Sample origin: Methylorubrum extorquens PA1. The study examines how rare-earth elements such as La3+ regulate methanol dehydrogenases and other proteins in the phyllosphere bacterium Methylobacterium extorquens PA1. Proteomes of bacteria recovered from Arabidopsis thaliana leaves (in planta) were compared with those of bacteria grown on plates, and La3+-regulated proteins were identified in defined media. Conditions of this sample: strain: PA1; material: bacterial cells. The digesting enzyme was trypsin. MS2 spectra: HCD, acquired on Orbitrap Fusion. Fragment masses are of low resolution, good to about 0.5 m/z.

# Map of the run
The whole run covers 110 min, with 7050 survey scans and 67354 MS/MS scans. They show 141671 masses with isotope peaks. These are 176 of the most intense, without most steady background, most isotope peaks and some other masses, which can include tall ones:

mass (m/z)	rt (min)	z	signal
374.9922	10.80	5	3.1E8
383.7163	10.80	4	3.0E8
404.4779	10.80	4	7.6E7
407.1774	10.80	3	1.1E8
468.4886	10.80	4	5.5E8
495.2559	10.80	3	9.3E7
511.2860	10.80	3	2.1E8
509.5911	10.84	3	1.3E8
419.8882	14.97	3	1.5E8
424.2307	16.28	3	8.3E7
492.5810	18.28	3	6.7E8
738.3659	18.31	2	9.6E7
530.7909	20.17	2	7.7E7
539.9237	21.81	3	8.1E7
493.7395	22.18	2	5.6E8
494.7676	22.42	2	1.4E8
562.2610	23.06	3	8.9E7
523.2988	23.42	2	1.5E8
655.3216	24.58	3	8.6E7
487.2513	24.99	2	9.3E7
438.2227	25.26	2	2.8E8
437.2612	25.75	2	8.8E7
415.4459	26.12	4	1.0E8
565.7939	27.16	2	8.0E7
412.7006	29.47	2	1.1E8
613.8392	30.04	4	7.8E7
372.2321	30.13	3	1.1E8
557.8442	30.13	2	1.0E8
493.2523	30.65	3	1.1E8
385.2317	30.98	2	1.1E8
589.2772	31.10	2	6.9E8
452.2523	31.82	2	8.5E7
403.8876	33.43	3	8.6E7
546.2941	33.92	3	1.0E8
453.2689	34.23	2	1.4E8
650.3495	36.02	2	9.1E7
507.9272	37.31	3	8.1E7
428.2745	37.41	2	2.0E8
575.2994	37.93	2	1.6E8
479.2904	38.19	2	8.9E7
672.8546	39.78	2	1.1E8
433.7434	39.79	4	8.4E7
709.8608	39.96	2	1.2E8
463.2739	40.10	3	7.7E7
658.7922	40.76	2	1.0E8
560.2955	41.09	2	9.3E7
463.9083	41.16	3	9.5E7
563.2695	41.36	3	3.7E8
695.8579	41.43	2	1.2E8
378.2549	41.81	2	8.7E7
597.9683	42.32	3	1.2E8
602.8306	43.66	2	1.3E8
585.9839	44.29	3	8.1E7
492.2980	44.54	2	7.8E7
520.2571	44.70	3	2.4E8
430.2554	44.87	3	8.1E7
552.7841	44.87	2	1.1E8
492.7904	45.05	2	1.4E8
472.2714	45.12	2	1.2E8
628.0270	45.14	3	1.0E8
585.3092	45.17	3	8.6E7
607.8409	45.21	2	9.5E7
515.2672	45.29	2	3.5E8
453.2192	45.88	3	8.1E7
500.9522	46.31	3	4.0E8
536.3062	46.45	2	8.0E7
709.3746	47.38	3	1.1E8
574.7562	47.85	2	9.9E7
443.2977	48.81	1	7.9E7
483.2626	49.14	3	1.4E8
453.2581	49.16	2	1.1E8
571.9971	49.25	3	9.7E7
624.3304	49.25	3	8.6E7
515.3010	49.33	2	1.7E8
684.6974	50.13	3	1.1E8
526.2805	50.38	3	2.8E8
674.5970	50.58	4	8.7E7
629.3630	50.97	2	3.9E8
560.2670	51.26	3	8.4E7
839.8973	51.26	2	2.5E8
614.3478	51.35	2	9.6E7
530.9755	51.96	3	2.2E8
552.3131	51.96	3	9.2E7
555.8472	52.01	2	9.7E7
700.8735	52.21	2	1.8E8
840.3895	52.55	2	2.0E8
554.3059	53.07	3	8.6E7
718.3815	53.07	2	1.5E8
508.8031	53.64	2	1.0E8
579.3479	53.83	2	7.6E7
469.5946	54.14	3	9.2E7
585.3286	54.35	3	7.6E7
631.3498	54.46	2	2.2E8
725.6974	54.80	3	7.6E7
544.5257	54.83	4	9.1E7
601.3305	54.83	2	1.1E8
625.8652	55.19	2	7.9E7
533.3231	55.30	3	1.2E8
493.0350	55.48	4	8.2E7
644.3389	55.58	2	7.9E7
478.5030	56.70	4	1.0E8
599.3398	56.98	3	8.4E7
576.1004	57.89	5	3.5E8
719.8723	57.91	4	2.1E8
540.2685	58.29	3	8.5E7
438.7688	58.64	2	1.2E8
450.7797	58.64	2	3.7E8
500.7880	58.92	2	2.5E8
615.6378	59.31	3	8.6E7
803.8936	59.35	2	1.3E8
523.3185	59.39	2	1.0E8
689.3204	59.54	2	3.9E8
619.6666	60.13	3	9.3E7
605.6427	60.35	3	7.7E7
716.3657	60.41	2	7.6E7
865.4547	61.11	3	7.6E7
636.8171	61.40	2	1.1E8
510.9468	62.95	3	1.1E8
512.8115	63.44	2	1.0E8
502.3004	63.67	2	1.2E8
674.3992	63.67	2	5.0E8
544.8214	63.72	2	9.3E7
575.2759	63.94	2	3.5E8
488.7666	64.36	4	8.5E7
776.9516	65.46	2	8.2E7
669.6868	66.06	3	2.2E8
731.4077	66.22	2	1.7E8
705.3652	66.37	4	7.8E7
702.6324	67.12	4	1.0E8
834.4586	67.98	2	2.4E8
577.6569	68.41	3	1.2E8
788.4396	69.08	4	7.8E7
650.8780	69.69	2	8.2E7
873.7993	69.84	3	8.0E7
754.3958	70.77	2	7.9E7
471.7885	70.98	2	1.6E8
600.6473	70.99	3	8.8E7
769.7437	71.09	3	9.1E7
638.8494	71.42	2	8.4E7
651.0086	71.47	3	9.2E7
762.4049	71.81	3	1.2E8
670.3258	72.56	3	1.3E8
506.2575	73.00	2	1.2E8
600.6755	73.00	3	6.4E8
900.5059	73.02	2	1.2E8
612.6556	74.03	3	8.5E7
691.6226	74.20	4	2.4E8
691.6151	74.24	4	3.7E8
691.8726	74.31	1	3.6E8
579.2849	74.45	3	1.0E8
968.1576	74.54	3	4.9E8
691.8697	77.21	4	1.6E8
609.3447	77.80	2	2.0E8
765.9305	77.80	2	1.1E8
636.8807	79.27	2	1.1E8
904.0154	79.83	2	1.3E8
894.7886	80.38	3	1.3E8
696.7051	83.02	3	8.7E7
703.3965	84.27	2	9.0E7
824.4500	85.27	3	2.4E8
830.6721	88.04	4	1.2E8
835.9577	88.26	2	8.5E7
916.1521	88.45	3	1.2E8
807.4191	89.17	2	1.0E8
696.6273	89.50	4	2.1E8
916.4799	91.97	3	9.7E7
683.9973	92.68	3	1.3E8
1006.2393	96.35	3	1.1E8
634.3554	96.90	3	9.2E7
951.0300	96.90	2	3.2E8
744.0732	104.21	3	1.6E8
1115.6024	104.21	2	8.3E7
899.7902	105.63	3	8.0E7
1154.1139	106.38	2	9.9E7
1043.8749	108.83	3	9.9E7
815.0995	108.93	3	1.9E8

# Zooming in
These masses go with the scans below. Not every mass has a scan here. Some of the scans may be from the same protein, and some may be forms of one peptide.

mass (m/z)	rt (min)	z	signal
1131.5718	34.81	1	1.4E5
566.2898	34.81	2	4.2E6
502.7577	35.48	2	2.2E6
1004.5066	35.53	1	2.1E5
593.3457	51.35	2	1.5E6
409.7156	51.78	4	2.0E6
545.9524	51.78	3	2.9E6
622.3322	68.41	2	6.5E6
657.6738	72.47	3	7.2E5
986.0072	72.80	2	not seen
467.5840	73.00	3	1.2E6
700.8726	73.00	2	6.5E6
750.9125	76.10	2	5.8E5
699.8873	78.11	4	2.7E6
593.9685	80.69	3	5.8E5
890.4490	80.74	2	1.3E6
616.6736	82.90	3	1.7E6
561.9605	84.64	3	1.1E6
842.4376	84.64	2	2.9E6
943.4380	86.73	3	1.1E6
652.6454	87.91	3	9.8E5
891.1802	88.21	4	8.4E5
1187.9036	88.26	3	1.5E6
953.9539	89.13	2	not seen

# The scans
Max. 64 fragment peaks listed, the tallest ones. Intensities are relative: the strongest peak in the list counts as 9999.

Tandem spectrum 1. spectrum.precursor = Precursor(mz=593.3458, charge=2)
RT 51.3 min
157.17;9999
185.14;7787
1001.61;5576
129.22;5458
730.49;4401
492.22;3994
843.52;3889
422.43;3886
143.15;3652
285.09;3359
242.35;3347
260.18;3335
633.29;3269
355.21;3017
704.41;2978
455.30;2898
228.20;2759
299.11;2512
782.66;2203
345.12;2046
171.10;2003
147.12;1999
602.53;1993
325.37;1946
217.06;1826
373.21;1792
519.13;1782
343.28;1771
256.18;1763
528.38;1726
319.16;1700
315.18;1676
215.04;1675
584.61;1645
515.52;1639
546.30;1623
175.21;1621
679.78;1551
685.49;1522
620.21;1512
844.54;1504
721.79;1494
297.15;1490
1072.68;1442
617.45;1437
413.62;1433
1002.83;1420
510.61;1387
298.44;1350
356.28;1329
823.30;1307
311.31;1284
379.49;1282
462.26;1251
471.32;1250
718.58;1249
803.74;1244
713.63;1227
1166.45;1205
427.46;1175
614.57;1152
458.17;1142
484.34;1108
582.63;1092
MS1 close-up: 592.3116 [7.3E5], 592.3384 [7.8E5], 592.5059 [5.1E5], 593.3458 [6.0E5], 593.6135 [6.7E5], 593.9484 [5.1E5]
Peak labels: 129.22 (y1-H2O); 147.12 (y1); 157.17 (a2); 185.14 (b2); 242.35 (b3 or y2-H2O); 260.18 (y2); 315.18 (a4); 343.28 (b4); 355.21 (y3-H2O); 373.21 (y3); 422.43 (y7++); 471.32 (y4-NH3); 584.61 (precursor-H2O++); 602.53 (y5); 730.49 (y6); 843.52 (y7); 844.54 (y7 isotope); 1001.61 (y9); 1072.68 (y10)
Possible peptides:
1) LAGTIQNDILK - 99%

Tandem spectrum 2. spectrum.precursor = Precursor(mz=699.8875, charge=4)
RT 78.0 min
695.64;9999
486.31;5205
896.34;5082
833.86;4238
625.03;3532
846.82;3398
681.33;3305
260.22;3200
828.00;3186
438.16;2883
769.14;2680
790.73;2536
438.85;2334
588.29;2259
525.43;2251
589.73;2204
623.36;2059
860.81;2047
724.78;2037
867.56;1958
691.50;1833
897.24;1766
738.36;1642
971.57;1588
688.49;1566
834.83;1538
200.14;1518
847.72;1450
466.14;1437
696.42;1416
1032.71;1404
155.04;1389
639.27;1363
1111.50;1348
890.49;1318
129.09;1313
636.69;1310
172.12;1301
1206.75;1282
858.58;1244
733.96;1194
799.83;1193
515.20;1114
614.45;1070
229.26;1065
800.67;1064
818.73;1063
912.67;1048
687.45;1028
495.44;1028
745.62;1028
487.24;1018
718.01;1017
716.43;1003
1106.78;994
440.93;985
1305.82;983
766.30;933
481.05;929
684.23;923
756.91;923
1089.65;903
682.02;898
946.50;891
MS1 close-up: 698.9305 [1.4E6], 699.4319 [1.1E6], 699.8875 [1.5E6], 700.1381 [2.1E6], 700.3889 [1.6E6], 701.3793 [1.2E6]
Peak labels: 129.09 (y1-H2O); 172.12 (a2); 200.14 (b2); 260.22 (y2); 486.31 (y4); 487.24 (y4 isotope); 525.43 (y9++ or b5-NH3); 625.03 (y12++); 639.27 (b6-H2O); 681.33 (y13++ or y20+++); 695.64 (precursor-H2O++++); 724.78 (y14++); 738.36 (b7-H2O or b22+++); 790.73 (y23+++); 833.86 (y24+++); 846.82 (y17++ or b25+++); 890.49 (y26+++); 896.34 (y18++); 912.67 (y8); 1089.65 (y10-NH3); 1106.78 (y10 or b22++)
Possible peptides:
1) QAVENDVHIVGVSSLAAGHLTLVPELK - 99%

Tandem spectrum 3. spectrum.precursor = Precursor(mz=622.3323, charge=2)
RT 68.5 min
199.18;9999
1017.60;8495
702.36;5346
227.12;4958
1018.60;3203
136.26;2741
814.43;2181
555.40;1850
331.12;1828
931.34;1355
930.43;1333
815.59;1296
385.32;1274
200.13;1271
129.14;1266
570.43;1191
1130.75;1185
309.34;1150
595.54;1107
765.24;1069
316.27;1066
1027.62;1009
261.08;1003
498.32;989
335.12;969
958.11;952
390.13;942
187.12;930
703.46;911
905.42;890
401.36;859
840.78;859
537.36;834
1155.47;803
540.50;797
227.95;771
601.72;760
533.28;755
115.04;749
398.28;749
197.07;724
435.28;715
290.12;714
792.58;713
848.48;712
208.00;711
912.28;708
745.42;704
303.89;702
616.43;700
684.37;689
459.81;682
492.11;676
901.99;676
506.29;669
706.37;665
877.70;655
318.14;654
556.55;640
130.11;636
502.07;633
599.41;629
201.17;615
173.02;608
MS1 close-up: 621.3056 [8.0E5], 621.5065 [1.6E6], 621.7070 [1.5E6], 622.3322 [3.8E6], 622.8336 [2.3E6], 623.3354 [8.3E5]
Peak labels: 129.14 (y1-H2O); 136.26 (imm. Y); 199.18 (a2); 227.12 (b2); 318.14 (y3-NH3); 335.12 (y3); 401.36 (a4); 498.32 (y4); 537.36 (y5-H2O); 555.40 (y5); 556.55 (y5 isotope); 684.37 (y6-H2O); 702.36 (y6); 703.46 (y6 isotope); 930.43 (y8); 1017.60 (y9); 1018.60 (y9 isotope); 1130.75 (y10)
Possible peptides:
1) IISDIFGYTSK - 99%

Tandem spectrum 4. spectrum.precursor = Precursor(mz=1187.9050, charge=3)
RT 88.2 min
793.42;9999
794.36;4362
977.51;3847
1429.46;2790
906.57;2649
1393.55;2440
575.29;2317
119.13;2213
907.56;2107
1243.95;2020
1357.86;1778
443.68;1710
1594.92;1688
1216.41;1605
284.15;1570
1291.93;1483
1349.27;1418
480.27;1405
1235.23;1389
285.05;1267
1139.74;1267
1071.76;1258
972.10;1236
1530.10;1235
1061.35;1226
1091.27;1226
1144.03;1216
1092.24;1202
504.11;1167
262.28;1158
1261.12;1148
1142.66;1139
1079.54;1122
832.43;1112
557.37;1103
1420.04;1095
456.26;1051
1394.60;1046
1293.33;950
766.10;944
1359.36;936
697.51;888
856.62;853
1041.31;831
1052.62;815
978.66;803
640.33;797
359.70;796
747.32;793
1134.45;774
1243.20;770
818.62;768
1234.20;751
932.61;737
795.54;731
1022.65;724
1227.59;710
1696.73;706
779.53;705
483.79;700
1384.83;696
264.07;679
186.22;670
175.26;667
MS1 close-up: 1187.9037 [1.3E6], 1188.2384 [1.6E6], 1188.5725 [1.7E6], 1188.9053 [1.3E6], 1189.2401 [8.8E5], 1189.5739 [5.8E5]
Peak labels: 175.26 (y1); 480.27 (y4); 504.11 (b4); 575.29 (b5); 793.42 (y7); 794.36 (y7 isotope); 906.57 (y8); 977.51 (y9); 978.66 (y9 isotope); 1022.65 (b20++); 1071.76 (y20++); 1134.45 (b11); 1227.59 (b24-H2O++); 1234.20 (y24-H2O++); 1243.20 (y24++); 1293.33 (b25++); 1357.86 (y26++); 1393.55 (y27++); 1530.10 (y30++)
Possible peptides:
1) TC[Carbamidomethyl]IEAMAATQGGTQSLHTNALDEALALPTDFSAR - 90%

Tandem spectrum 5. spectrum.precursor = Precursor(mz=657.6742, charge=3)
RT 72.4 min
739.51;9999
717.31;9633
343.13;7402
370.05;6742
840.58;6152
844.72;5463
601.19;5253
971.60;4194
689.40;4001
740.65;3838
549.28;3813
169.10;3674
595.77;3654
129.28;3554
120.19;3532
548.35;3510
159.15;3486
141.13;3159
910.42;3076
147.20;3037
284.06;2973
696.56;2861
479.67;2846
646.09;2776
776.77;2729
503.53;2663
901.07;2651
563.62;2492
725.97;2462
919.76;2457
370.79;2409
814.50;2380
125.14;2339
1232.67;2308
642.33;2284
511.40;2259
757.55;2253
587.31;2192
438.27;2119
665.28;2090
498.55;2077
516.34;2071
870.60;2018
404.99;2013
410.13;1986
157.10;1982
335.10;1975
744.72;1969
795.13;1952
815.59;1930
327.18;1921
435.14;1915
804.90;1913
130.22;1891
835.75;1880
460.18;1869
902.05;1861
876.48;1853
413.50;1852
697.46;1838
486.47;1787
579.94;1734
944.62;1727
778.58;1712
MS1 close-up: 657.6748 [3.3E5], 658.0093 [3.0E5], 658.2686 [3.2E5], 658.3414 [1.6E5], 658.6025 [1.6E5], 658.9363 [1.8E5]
Peak labels: 141.13 (a2); 147.20 (y1); 159.15 (imm. W); 169.10 (b2); 343.13 (y3); 460.18 (b5); 486.47 (y9++); 642.33 (y6); 665.28 (b13++); 717.31 (b8); 739.51 (y7); 740.65 (y7 isotope); 804.90 (y15++); 814.50 (b9); 840.58 (y8); 971.60 (y9); 1232.67 (b12)
Possible peptides:
1) APPPPAGEPWMTPEGIPVK - 99%

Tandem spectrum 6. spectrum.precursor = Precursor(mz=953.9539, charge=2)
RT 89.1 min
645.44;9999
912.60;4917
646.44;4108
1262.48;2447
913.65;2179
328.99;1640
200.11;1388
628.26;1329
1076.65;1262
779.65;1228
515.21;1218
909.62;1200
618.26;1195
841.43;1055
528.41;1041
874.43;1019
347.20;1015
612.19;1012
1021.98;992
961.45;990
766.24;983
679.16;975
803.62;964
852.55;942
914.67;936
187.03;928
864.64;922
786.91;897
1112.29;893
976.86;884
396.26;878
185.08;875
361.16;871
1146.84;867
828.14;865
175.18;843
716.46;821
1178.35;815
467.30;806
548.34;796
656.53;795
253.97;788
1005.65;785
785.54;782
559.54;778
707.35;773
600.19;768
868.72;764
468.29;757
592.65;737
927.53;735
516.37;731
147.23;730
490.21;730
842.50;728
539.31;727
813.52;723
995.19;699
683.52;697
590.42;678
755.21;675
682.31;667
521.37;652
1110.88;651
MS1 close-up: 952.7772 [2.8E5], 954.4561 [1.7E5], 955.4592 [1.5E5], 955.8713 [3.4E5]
Peak labels: 175.18 (y1); 187.03 (b2); 347.20 (b3); 515.21 (b5-H2O); 548.34 (y4); 618.26 (a6); 628.26 (b6-H2O); 645.44 (y5); 646.44 (y5 isotope); 716.46 (y13++); 912.60 (y8); 913.65 (y8 isotope); 1146.84 (y10); 1262.48 (b12)
Possible peptides:
1) EGC[Carbamidomethyl]EGIDSFPGLPPYLR - 99%

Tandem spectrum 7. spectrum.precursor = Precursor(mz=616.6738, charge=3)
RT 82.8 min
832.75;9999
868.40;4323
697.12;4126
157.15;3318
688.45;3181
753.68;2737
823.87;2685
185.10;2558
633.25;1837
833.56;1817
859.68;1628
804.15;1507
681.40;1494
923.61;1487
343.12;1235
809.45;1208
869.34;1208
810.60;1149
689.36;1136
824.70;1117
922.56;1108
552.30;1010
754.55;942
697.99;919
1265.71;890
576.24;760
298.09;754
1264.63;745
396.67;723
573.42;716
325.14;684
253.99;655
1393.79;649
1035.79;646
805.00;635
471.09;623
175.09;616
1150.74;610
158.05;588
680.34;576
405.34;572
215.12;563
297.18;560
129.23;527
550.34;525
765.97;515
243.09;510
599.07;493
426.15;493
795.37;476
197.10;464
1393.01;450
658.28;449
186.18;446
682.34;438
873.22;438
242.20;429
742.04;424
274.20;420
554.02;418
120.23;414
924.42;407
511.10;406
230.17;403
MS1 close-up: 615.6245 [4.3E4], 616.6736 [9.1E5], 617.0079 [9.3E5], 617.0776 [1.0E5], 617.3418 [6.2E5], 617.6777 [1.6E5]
Against scan 1, the neutral mass is about 662.32 Da heavier. Shared peaks include scan 1's b2 and b4. Shifted by that mass, divided by the ion's charge: scan 1's y1 to 809.45 (y6 here), y2 to 922.56 (y7 here), y5 to 1264.63 (y10 here), y7++ to 753.68 (y12++ here).
Peak labels: 120.23 (imm. F); 157.15 (a2 or y1-H2O); 175.09 (y1); 185.10 (b2); 242.20 (b3); 274.20 (y2); 325.14 (b4-H2O); 343.12 (b4); 552.30 (y4); 633.25 (y10++); 680.34 (b7-H2O); 681.40 (y5 or b7-NH3); 697.12 (y11++); 753.68 (y12++); 804.15 (y13++); 809.45 (y6); 823.87 (y14-NH3++ or y14-H2O++); 832.75 (y14++); 868.40 (y15++); 922.56 (y7); 1264.63 (y10)
Possible peptides:
1) LAGTIQNDILKEFMVR - 99%

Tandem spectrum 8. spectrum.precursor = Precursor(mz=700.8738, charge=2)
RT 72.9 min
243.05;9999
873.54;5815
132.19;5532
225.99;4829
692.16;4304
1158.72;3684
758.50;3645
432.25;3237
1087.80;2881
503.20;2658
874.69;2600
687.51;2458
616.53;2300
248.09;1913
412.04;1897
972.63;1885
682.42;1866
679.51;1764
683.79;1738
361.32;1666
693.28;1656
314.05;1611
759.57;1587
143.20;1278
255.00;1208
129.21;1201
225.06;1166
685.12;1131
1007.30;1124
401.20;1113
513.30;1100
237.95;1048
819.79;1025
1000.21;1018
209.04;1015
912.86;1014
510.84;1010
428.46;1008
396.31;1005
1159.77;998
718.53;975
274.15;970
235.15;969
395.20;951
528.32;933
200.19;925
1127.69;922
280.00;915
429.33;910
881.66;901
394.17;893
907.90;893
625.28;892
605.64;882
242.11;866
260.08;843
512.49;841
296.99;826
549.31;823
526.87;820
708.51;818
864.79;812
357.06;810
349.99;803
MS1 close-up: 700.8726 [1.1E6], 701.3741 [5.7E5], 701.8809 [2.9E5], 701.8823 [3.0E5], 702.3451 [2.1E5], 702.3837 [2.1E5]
Peak labels: 129.21 (y1-H2O); 225.06 (b2-H2O); 225.99 (b2-NH3); 243.05 (b2); 248.09 (y2); 314.05 (b3); 361.32 (y3); 401.20 (a4); 412.04 (b4-NH3); 432.25 (y4); 503.20 (y5); 528.32 (b5); 616.53 (y6); 625.28 (b6-H2O); 687.51 (y7); 692.16 (precursor-H2O++); 758.50 (y8); 759.57 (y8 isotope); 873.54 (y9); 874.69 (y9 isotope); 972.63 (y10); 1087.80 (y11); 1158.72 (y12); 1159.77 (y12 isotope)
Possible peptides:
1) NQADVDAALAALTK - 99%

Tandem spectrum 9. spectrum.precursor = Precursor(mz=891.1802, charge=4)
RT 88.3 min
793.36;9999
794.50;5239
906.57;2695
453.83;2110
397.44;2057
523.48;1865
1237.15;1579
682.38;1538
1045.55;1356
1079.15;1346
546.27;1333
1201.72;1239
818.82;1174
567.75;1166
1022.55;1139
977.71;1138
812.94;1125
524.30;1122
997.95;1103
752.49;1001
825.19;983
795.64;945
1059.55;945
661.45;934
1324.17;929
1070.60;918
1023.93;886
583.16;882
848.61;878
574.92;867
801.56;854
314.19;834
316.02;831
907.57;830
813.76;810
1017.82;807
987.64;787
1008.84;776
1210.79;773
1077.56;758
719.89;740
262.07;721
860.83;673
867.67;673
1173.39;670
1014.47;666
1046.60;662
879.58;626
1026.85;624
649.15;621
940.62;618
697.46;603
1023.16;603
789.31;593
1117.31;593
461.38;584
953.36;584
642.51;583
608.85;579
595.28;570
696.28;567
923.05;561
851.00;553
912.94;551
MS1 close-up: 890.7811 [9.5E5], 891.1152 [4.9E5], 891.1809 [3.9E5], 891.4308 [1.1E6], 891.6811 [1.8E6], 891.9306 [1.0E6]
The same neutral mass as scan 4, in a different charge state and at about the same time. Shared peaks include that scan's b20++, y7, y8 and y9.
Peak labels: 262.07 (b2); 397.44 (y7++); 453.83 (y8++); 595.28 (y5); 696.28 (y6); 793.36 (y7); 794.50 (y7 isotope); 848.61 (b8); 879.58 (b17++); 906.57 (y8); 907.57 (y8 isotope); 977.71 (y9); 1022.55 (b20++); 1059.55 (b10-H2O); 1077.56 (b10); 1079.15 (b21++)
Possible peptides:
1) TC[Carbamidomethyl]IEAMAATQGGTQSLHTNALDEALALPTDFSAR - 90%

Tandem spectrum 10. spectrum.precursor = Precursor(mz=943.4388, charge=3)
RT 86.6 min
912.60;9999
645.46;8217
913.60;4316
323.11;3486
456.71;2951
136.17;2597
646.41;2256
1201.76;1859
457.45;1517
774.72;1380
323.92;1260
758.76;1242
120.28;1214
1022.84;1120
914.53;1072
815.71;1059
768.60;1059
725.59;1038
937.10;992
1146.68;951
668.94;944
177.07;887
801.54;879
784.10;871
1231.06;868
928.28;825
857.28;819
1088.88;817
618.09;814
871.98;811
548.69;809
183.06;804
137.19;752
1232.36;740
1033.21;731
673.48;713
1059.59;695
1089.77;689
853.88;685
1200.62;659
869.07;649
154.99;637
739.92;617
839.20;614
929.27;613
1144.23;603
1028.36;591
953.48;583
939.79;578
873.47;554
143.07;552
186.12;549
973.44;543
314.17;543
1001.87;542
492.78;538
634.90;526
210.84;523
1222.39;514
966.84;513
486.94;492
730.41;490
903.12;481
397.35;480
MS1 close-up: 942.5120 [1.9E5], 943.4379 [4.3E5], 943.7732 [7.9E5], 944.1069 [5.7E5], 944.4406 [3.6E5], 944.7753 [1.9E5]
Against scan 6, the neutral mass is about 921.40 Da heavier. Shared peaks include that scan's y5, y8 and y10.
Peak labels: 120.28 (imm. F); 136.17 (imm. Y); 323.11 (y5++); 634.90 (b11++); 645.46 (y5); 646.41 (y5 isotope); 912.60 (y8); 913.60 (y8 isotope); 1059.59 (y9); 1146.68 (y10); 1231.06 (y22++)
Possible peptides:
1) GFYGPEDREGC[Carbamidomethyl]EGIDSFPGLPPYLR - 99%

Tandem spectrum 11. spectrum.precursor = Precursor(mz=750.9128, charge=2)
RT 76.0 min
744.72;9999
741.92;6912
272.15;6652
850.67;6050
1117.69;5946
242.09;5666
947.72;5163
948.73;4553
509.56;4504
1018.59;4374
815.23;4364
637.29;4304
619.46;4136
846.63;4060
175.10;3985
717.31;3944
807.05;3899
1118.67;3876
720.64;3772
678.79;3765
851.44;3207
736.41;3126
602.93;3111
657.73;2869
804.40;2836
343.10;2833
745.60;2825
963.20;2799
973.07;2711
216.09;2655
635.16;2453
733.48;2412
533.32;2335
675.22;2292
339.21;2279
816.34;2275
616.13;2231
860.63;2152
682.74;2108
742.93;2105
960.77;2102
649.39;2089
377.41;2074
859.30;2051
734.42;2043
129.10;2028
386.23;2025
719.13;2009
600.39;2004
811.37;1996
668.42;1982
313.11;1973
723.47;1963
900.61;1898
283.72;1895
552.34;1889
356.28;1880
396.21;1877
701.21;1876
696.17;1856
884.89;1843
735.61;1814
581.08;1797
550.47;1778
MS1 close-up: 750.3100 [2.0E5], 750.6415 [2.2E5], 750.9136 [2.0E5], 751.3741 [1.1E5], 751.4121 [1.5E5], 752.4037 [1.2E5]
Peak labels: 129.10 (b2); 175.10 (y1); 242.09 (b3); 272.15 (y2); 313.11 (b4); 343.10 (y3); 356.28 (a5); 600.39 (y5-H2O); 733.48 (y6); 741.92 (precursor-H2O++); 846.63 (y7); 947.72 (y8); 1117.69 (y10); 1118.67 (y10 isotope)
Possible peptides:
1) AGLAAGLTIDQFAPR - 99%

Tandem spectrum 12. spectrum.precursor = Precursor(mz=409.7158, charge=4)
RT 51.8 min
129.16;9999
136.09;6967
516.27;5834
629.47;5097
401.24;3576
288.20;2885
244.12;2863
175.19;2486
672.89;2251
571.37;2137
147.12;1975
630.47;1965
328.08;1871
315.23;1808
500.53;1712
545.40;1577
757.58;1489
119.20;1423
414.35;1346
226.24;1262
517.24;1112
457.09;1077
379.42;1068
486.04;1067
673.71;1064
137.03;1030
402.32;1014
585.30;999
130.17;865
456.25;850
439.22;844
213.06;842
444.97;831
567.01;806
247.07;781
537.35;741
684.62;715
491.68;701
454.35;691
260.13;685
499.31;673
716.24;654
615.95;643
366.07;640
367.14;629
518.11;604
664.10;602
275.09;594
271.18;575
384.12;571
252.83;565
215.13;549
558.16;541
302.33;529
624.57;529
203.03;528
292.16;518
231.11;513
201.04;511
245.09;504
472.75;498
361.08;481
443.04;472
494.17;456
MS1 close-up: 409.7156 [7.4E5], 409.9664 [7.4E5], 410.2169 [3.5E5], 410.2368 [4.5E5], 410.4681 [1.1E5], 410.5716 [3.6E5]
Peak labels: 136.09 (imm. Y); 175.19 (y1); 271.18 (y2-NH3); 288.20 (y2); 292.16 (b2); 315.23 (y5++); 379.42 (y6++); 401.24 (y3); 402.32 (y3 isotope); 444.97 (y7++); 499.31 (y4-NH3); 516.27 (y4); 517.24 (y4 isotope); 567.01 (y9++); 624.57 (y10++); 629.47 (y5); 630.47 (y5 isotope); 672.89 (y11++); 757.58 (y6)
Possible peptides:
1) YKPDDEMKIDLLR - 99%

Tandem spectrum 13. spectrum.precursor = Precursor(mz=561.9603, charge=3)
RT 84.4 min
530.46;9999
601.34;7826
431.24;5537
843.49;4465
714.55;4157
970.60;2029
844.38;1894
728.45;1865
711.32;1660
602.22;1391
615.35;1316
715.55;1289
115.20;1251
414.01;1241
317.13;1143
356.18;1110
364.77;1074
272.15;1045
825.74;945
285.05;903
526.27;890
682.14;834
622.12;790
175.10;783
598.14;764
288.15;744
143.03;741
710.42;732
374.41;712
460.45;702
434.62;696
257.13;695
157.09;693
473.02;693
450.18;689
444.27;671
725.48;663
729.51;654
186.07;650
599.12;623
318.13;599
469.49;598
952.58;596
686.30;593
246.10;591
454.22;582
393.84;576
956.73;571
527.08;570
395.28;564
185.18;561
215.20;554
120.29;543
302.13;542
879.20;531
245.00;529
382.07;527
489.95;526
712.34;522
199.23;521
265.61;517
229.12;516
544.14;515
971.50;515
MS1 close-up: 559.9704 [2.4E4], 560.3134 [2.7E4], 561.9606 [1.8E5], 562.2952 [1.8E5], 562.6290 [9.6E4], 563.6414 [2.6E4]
Peak labels: 115.20 (a2); 143.03 (b2); 175.10 (y1); 246.10 (y2); 317.13 (y3); 364.77 (b8++); 431.24 (y4); 444.27 (b5); 530.46 (y5); 601.34 (y6); 602.22 (y6 isotope); 615.35 (b7); 710.42 (b8-H2O); 714.55 (y7); 715.55 (y7 isotope); 728.45 (b8); 729.51 (b8 isotope); 843.49 (y8); 844.38 (y8 isotope); 956.73 (y9); 970.60 (b10); 971.50 (b10 isotope)
Possible peptides:
1) AADGEGNLLELAVNAAR - 99%

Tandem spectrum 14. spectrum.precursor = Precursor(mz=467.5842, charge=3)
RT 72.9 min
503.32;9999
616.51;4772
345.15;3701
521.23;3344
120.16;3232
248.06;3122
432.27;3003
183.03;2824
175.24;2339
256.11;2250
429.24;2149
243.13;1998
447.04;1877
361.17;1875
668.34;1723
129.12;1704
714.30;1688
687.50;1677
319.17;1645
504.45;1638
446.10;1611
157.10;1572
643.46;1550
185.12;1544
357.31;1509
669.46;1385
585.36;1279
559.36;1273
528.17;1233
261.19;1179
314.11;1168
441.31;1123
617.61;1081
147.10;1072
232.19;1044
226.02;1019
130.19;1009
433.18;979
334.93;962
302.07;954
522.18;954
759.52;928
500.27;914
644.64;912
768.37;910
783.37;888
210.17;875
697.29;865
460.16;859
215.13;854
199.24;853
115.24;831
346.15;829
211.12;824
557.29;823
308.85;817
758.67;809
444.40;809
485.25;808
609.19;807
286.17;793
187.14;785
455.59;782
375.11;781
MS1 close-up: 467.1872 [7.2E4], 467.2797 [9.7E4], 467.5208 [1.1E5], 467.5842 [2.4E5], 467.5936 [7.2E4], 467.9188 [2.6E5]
The same neutral mass as scan 8, at another charge and at about the same time. The peaks in common include scan 8's b3, b5, y2, y3, y4, y5, y6 and y7.
Peak labels: 129.12 (y1-H2O); 147.10 (y1); 215.13 (a2 or b4++); 243.13 (b2); 248.06 (y2); 286.17 (a3); 314.11 (b3); 361.17 (y3); 429.24 (b4); 432.27 (y4); 433.18 (y4 isotope); 485.25 (b10++ or y5-H2O); 503.32 (y5); 504.45 (y5 isotope); 521.23 (b11++); 528.17 (b5); 616.51 (y6); 617.61 (y6 isotope); 687.50 (y7); 714.30 (b7)
Possible peptides:
1) NQADVDAALAALTK - 99%

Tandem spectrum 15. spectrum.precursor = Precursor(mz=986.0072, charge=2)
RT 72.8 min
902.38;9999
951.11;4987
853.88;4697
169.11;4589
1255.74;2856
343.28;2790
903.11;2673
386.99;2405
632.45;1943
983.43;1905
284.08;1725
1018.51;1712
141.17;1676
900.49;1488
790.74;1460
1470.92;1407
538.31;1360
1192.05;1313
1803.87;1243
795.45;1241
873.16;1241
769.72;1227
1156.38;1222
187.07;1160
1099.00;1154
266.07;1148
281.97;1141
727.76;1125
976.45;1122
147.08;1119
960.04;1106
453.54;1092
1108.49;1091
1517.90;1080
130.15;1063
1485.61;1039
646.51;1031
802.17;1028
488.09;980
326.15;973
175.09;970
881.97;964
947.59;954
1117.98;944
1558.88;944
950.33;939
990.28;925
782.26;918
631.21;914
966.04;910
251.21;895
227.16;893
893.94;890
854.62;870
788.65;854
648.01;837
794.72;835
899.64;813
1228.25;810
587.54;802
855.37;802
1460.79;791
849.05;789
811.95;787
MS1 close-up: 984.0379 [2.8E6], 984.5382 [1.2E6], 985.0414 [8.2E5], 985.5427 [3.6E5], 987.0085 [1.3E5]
The same neutral mass as scan 5, in a different charge state and at about the same time. Recurring here: that scan's b2, y1 and y3.
Peak labels: 130.15 (y1-NH3); 141.17 (a2); 147.08 (y1); 169.11 (b2); 266.07 (b3); 326.15 (y3-NH3); 343.28 (y3); 853.88 (y16++); 902.38 (y17++)
Possible peptides:
1) APPPPAGEPWMTPEGIPVK - 85%

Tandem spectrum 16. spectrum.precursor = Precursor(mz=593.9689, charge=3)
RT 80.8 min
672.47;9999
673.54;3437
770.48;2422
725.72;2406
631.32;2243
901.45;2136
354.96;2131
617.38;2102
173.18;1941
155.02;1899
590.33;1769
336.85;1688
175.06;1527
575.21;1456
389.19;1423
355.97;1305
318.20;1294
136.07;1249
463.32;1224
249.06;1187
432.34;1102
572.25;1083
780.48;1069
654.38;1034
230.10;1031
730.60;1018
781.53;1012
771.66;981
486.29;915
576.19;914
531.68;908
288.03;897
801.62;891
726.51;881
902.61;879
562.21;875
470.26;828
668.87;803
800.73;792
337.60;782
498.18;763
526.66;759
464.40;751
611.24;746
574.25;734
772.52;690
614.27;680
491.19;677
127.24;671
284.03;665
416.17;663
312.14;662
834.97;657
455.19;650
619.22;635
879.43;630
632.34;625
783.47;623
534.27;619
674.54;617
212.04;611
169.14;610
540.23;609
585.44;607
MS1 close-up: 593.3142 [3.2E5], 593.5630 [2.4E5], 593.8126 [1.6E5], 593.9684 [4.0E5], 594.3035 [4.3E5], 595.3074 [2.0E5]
Peak labels: 136.07 (imm. Y); 155.02 (b2); 175.06 (y1); 288.03 (y2); 318.20 (b3); 336.85 (y5++); 389.19 (y3); 486.29 (b5); 575.21 (y4); 617.38 (b6); 654.38 (y5-H2O); 672.47 (y5); 673.54 (y5 isotope); 780.48 (b7); 783.47 (y6-NH3); 879.43 (b8); 901.45 (y7); 902.61 (y7 isotope)
Possible peptides:
1) GPYPAMYVTQPWTIR - 99%

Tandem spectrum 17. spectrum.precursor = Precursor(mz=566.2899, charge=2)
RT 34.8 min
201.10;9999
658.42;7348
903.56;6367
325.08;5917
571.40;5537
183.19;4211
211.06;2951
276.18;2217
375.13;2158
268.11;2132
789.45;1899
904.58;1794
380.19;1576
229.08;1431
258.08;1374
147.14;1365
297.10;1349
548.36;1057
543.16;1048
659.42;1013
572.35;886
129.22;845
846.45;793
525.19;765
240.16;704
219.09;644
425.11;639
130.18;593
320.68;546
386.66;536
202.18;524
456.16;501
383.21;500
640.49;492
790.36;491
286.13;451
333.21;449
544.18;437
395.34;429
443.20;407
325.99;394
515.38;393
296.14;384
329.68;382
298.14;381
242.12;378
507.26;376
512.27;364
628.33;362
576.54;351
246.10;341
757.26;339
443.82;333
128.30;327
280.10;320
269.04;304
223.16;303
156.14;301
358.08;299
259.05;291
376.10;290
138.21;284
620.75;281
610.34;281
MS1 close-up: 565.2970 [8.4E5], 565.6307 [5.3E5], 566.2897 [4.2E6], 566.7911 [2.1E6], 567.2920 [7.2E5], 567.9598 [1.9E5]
Peak labels: 129.22 (y1-H2O); 147.14 (y1); 201.10 (a2); 211.06 (b2-H2O); 229.08 (b2); 258.08 (a3 or y2-H2O); 268.11 (b3-H2O); 276.18 (y2); 286.13 (b3); 325.08 (b4-H2O); 375.13 (y3); 376.10 (y3 isotope); 395.34 (y7++); 543.16 (b6-H2O); 544.18 (b6-H2O isotope); 571.40 (y5); 572.35 (y5 isotope); 658.42 (y6); 659.42 (y6 isotope); 789.45 (y7); 790.36 (y7 isotope); 846.45 (y8); 903.56 (y9); 904.58 (y9 isotope)
Possible peptides:
1) EVGGMSPVVEK - 99%

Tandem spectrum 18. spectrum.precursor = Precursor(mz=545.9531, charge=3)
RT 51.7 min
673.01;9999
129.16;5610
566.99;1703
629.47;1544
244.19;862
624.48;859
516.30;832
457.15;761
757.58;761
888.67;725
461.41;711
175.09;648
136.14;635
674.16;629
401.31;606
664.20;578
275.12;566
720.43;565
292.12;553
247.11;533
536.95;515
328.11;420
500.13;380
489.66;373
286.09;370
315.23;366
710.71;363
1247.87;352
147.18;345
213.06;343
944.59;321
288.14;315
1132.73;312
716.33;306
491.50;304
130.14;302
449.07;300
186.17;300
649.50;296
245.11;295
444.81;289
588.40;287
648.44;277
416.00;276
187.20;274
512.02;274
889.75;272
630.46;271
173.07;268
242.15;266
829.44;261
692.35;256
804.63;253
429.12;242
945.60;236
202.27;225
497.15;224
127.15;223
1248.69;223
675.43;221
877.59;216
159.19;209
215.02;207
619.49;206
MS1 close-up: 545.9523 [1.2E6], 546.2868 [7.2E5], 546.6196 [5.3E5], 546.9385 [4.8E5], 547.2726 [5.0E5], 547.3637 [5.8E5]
The same neutral mass as scan 12, in a different charge state and at about the same time. Shared peaks include scan 12's y2, y3, y4, y5, y6, y9++, y10++ and y11++.
Peak labels: 175.09 (y1); 275.12 (b2-NH3); 288.14 (y2); 292.12 (b2); 401.31 (y3); 516.30 (y4); 566.99 (y9++); 619.49 (b5); 624.48 (y10++); 629.47 (y5); 630.46 (y5 isotope); 673.01 (y11++); 757.58 (y6); 888.67 (y7); 889.75 (y7 isotope); 1132.73 (y9)
Possible peptides:
1) YKPDDEMKIDLLR - 99%

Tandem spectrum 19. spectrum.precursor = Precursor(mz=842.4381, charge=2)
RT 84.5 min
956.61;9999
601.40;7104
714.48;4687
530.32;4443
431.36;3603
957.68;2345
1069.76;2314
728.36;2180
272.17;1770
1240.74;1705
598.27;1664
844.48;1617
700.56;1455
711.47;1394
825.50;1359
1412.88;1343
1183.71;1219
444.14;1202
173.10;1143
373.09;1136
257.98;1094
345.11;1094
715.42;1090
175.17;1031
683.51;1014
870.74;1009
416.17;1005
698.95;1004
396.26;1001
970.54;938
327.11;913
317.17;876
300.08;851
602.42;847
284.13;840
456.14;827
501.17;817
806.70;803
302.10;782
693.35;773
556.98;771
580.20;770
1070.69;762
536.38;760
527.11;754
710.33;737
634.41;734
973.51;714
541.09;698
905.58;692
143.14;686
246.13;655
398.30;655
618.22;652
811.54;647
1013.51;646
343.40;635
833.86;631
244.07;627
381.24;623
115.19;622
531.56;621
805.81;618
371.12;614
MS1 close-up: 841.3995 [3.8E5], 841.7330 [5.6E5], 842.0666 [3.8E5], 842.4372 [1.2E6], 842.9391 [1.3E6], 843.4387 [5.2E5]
The same neutral mass as scan 13, at another charge and at about the same time. The peaks in common include scan 13's y1, y2, y3, y4, y5, y6, y7 and y9.
Peak labels: 115.19 (a2); 143.14 (b2); 175.17 (y1); 246.13 (y2); 317.17 (y3); 416.17 (a5); 431.36 (y4); 444.14 (b5); 501.17 (b6); 530.32 (y5); 598.27 (b7-NH3); 601.40 (y6); 602.42 (y6 isotope); 710.33 (b8-H2O); 714.48 (y7); 715.42 (y7 isotope); 728.36 (b8); 825.50 (y8-H2O); 956.61 (y9); 957.68 (y9 isotope); 970.54 (b10); 1069.76 (y10); 1070.69 (y10 isotope); 1183.71 (y11); 1240.74 (y12)
Possible peptides:
1) AADGEGNLLELAVNAAR - 99%

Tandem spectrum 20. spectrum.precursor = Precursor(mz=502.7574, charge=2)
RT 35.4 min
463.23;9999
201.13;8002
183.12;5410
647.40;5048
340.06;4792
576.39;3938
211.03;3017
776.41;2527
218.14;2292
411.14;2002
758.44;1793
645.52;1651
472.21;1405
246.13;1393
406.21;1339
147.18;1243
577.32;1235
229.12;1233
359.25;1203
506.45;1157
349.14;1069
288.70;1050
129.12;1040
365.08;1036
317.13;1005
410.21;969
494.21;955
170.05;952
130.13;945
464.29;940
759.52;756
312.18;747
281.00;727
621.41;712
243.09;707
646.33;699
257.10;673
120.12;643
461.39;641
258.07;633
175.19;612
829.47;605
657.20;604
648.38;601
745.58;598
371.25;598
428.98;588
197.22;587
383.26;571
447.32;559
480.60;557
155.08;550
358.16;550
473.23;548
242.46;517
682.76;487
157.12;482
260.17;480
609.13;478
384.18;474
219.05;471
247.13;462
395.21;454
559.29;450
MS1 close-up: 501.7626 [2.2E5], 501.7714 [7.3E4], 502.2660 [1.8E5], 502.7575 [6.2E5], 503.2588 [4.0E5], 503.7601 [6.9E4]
Peak labels: 129.12 (y1-H2O); 147.18 (y1); 201.13 (a2); 211.03 (b2-H2O); 218.14 (y2); 229.12 (b2); 288.70 (y6++); 340.06 (b3-H2O); 349.14 (y3); 358.16 (b3); 406.21 (y4); 411.14 (b4-H2O); 463.23 (y5); 464.29 (y5 isotope); 559.29 (y6-NH3); 576.39 (y6); 577.32 (y6 isotope); 647.40 (y7); 648.38 (y7 isotope); 758.44 (y8-H2O); 759.52 (y8-H2O isotope); 776.41 (y8)
Possible peptides:
1) EVEALGGMAK - 99%

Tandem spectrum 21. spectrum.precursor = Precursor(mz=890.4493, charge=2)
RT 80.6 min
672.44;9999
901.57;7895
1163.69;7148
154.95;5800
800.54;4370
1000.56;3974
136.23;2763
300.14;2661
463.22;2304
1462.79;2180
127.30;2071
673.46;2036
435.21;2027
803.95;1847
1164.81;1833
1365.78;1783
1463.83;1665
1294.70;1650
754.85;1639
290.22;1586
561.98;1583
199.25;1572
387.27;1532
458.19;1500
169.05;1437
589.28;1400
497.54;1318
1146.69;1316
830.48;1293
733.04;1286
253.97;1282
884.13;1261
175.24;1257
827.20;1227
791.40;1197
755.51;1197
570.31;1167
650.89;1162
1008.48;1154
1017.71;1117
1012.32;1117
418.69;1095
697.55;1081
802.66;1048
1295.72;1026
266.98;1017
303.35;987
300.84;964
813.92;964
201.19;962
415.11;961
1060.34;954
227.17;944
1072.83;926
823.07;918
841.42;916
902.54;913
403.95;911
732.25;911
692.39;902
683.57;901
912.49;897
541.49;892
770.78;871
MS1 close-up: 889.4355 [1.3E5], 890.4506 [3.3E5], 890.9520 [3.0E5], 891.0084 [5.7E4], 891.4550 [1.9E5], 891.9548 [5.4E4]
Same neutral mass as scan 16, in a different charge state and at about the same time. Recurring here: that scan's b2, y1, y5 and y7.
Peak labels: 136.23 (imm. Y); 154.95 (b2); 175.24 (y1); 290.22 (a3); 300.14 (b3-H2O); 387.27 (a4); 415.11 (b4); 589.28 (a6); 672.44 (y5); 673.46 (y5 isotope); 683.57 (y11++); 800.54 (y6); 901.57 (y7); 902.54 (y7 isotope); 1000.56 (y8); 1146.69 (y9-NH3); 1163.69 (y9); 1164.81 (y9 isotope); 1294.70 (y10); 1295.72 (y10 isotope); 1365.78 (y11); 1462.79 (y12); 1463.83 (y12 isotope)
Possible peptides:
1) GPYPAMYVTQPWTIR - 99%

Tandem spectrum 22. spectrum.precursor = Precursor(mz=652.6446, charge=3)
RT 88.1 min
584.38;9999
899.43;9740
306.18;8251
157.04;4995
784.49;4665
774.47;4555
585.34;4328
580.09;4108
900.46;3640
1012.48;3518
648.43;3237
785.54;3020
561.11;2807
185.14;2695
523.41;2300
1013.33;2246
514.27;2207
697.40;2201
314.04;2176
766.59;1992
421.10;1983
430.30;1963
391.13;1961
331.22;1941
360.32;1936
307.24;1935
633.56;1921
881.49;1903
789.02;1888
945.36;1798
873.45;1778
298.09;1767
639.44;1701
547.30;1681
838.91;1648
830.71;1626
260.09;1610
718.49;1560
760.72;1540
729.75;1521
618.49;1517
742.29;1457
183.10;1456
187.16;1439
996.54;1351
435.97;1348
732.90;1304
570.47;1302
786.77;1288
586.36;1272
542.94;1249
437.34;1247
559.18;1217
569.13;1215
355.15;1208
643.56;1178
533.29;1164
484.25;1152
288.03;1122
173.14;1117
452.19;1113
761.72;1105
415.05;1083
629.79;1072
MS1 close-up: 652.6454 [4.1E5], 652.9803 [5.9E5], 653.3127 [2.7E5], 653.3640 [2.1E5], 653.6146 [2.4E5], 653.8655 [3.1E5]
Peak labels: 157.04 (y1-H2O); 187.16 (b2); 306.18 (y2); 421.10 (y3); 437.34 (b10++); 584.38 (y4); 585.34 (y4 isotope); 697.40 (y5); 774.47 (b9); 784.49 (y6); 785.54 (y6 isotope); 873.45 (b10); 881.49 (y7-H2O); 899.43 (y7); 900.46 (y7 isotope); 1012.48 (y8); 1013.33 (y8 isotope)
Possible peptides:
1) VSGDVGMAGVAIDSIYDMR - 99%

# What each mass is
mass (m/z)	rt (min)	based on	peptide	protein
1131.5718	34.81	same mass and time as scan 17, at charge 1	EVGGMSPVVEK	Methylmalonyl-CoA mutase (Q84FZ1)
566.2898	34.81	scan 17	EVGGMSPVVEK	Methylmalonyl-CoA mutase (Q84FZ1)
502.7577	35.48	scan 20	EVEALGGMAK	Methylmalonyl-CoA mutase (Q84FZ1)
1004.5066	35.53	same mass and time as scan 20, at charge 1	EVEALGGMAK	Methylmalonyl-CoA mutase (Q84FZ1)
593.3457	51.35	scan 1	LAGTIQNDILK	Methylmalonyl-CoA mutase (Q84FZ1)
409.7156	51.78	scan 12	YKPDDEMKIDLLR	Methylmalonyl-CoA mutase (Q84FZ1)
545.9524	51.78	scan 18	YKPDDEMKIDLLR	Methylmalonyl-CoA mutase (Q84FZ1)
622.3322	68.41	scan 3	IISDIFGYTSK	Methylmalonyl-CoA mutase (Q84FZ1)
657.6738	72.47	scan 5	APPPPAGEPWMTPEGIPVK	Methylmalonyl-CoA mutase (Q84FZ1)
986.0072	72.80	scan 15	APPPPAGEPWMTPEGIPVK	Methylmalonyl-CoA mutase (Q84FZ1)
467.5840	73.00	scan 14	NQADVDAALAALTK	Methylmalonyl-CoA mutase (Q84FZ1)
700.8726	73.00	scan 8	NQADVDAALAALTK	Methylmalonyl-CoA mutase (Q84FZ1)
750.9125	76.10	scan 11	AGLAAGLTIDQFAPR	Methylmalonyl-CoA mutase (Q84FZ1)
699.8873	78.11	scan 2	QAVENDVHIVGVSSLAAGHLTLVPELK	Methylmalonyl-CoA mutase (Q84FZ1)
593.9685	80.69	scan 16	GPYPAMYVTQPWTIR	Methylmalonyl-CoA mutase (Q84FZ1)
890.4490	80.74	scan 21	GPYPAMYVTQPWTIR	Methylmalonyl-CoA mutase (Q84FZ1)
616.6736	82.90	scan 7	LAGTIQNDILKEFMVR	Methylmalonyl-CoA mutase (Q84FZ1)
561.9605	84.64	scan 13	AADGEGNLLELAVNAAR	Methylmalonyl-CoA mutase (Q84FZ1)
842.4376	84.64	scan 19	AADGEGNLLELAVNAAR	Methylmalonyl-CoA mutase (Q84FZ1)
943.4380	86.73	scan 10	GFYGPEDREGC[Carbamidomethyl]EGIDSFPGLPPYLR	Methylmalonyl-CoA mutase (Q84FZ1)
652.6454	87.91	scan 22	VSGDVGMAGVAIDSIYDMR	Methylmalonyl-CoA mutase (Q84FZ1)
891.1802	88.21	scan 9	TC[Carbamidomethyl]IEAMAATQGGTQSLHTNALDEALALPTDFSAR	Methylmalonyl-CoA mutase (Q84FZ1)
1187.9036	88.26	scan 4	TC[Carbamidomethyl]IEAMAATQGGTQSLHTNALDEALALPTDFSAR	Methylmalonyl-CoA mutase (Q84FZ1)
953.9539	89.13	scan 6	EGC[Carbamidomethyl]EGIDSFPGLPPYLR	Methylmalonyl-CoA mutase (Q84FZ1)

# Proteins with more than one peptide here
- Scans 1, 2, 3, 4, 5, 6, 7, 8, 9, 10, 11, 12, 13, 14, 15, 16, 17, 18, 19, 20, 21 and 22: 16 peptides of Methylmalonyl-CoA mutase (Q84FZ1, Methylorubrum extorquens). These scans cover residues 20-78, 123-141, 183-198, 211-221, 260-274, 339-372, 417-426, 461-473, 495-525, 558-568 and 629-655 of its 721 residues.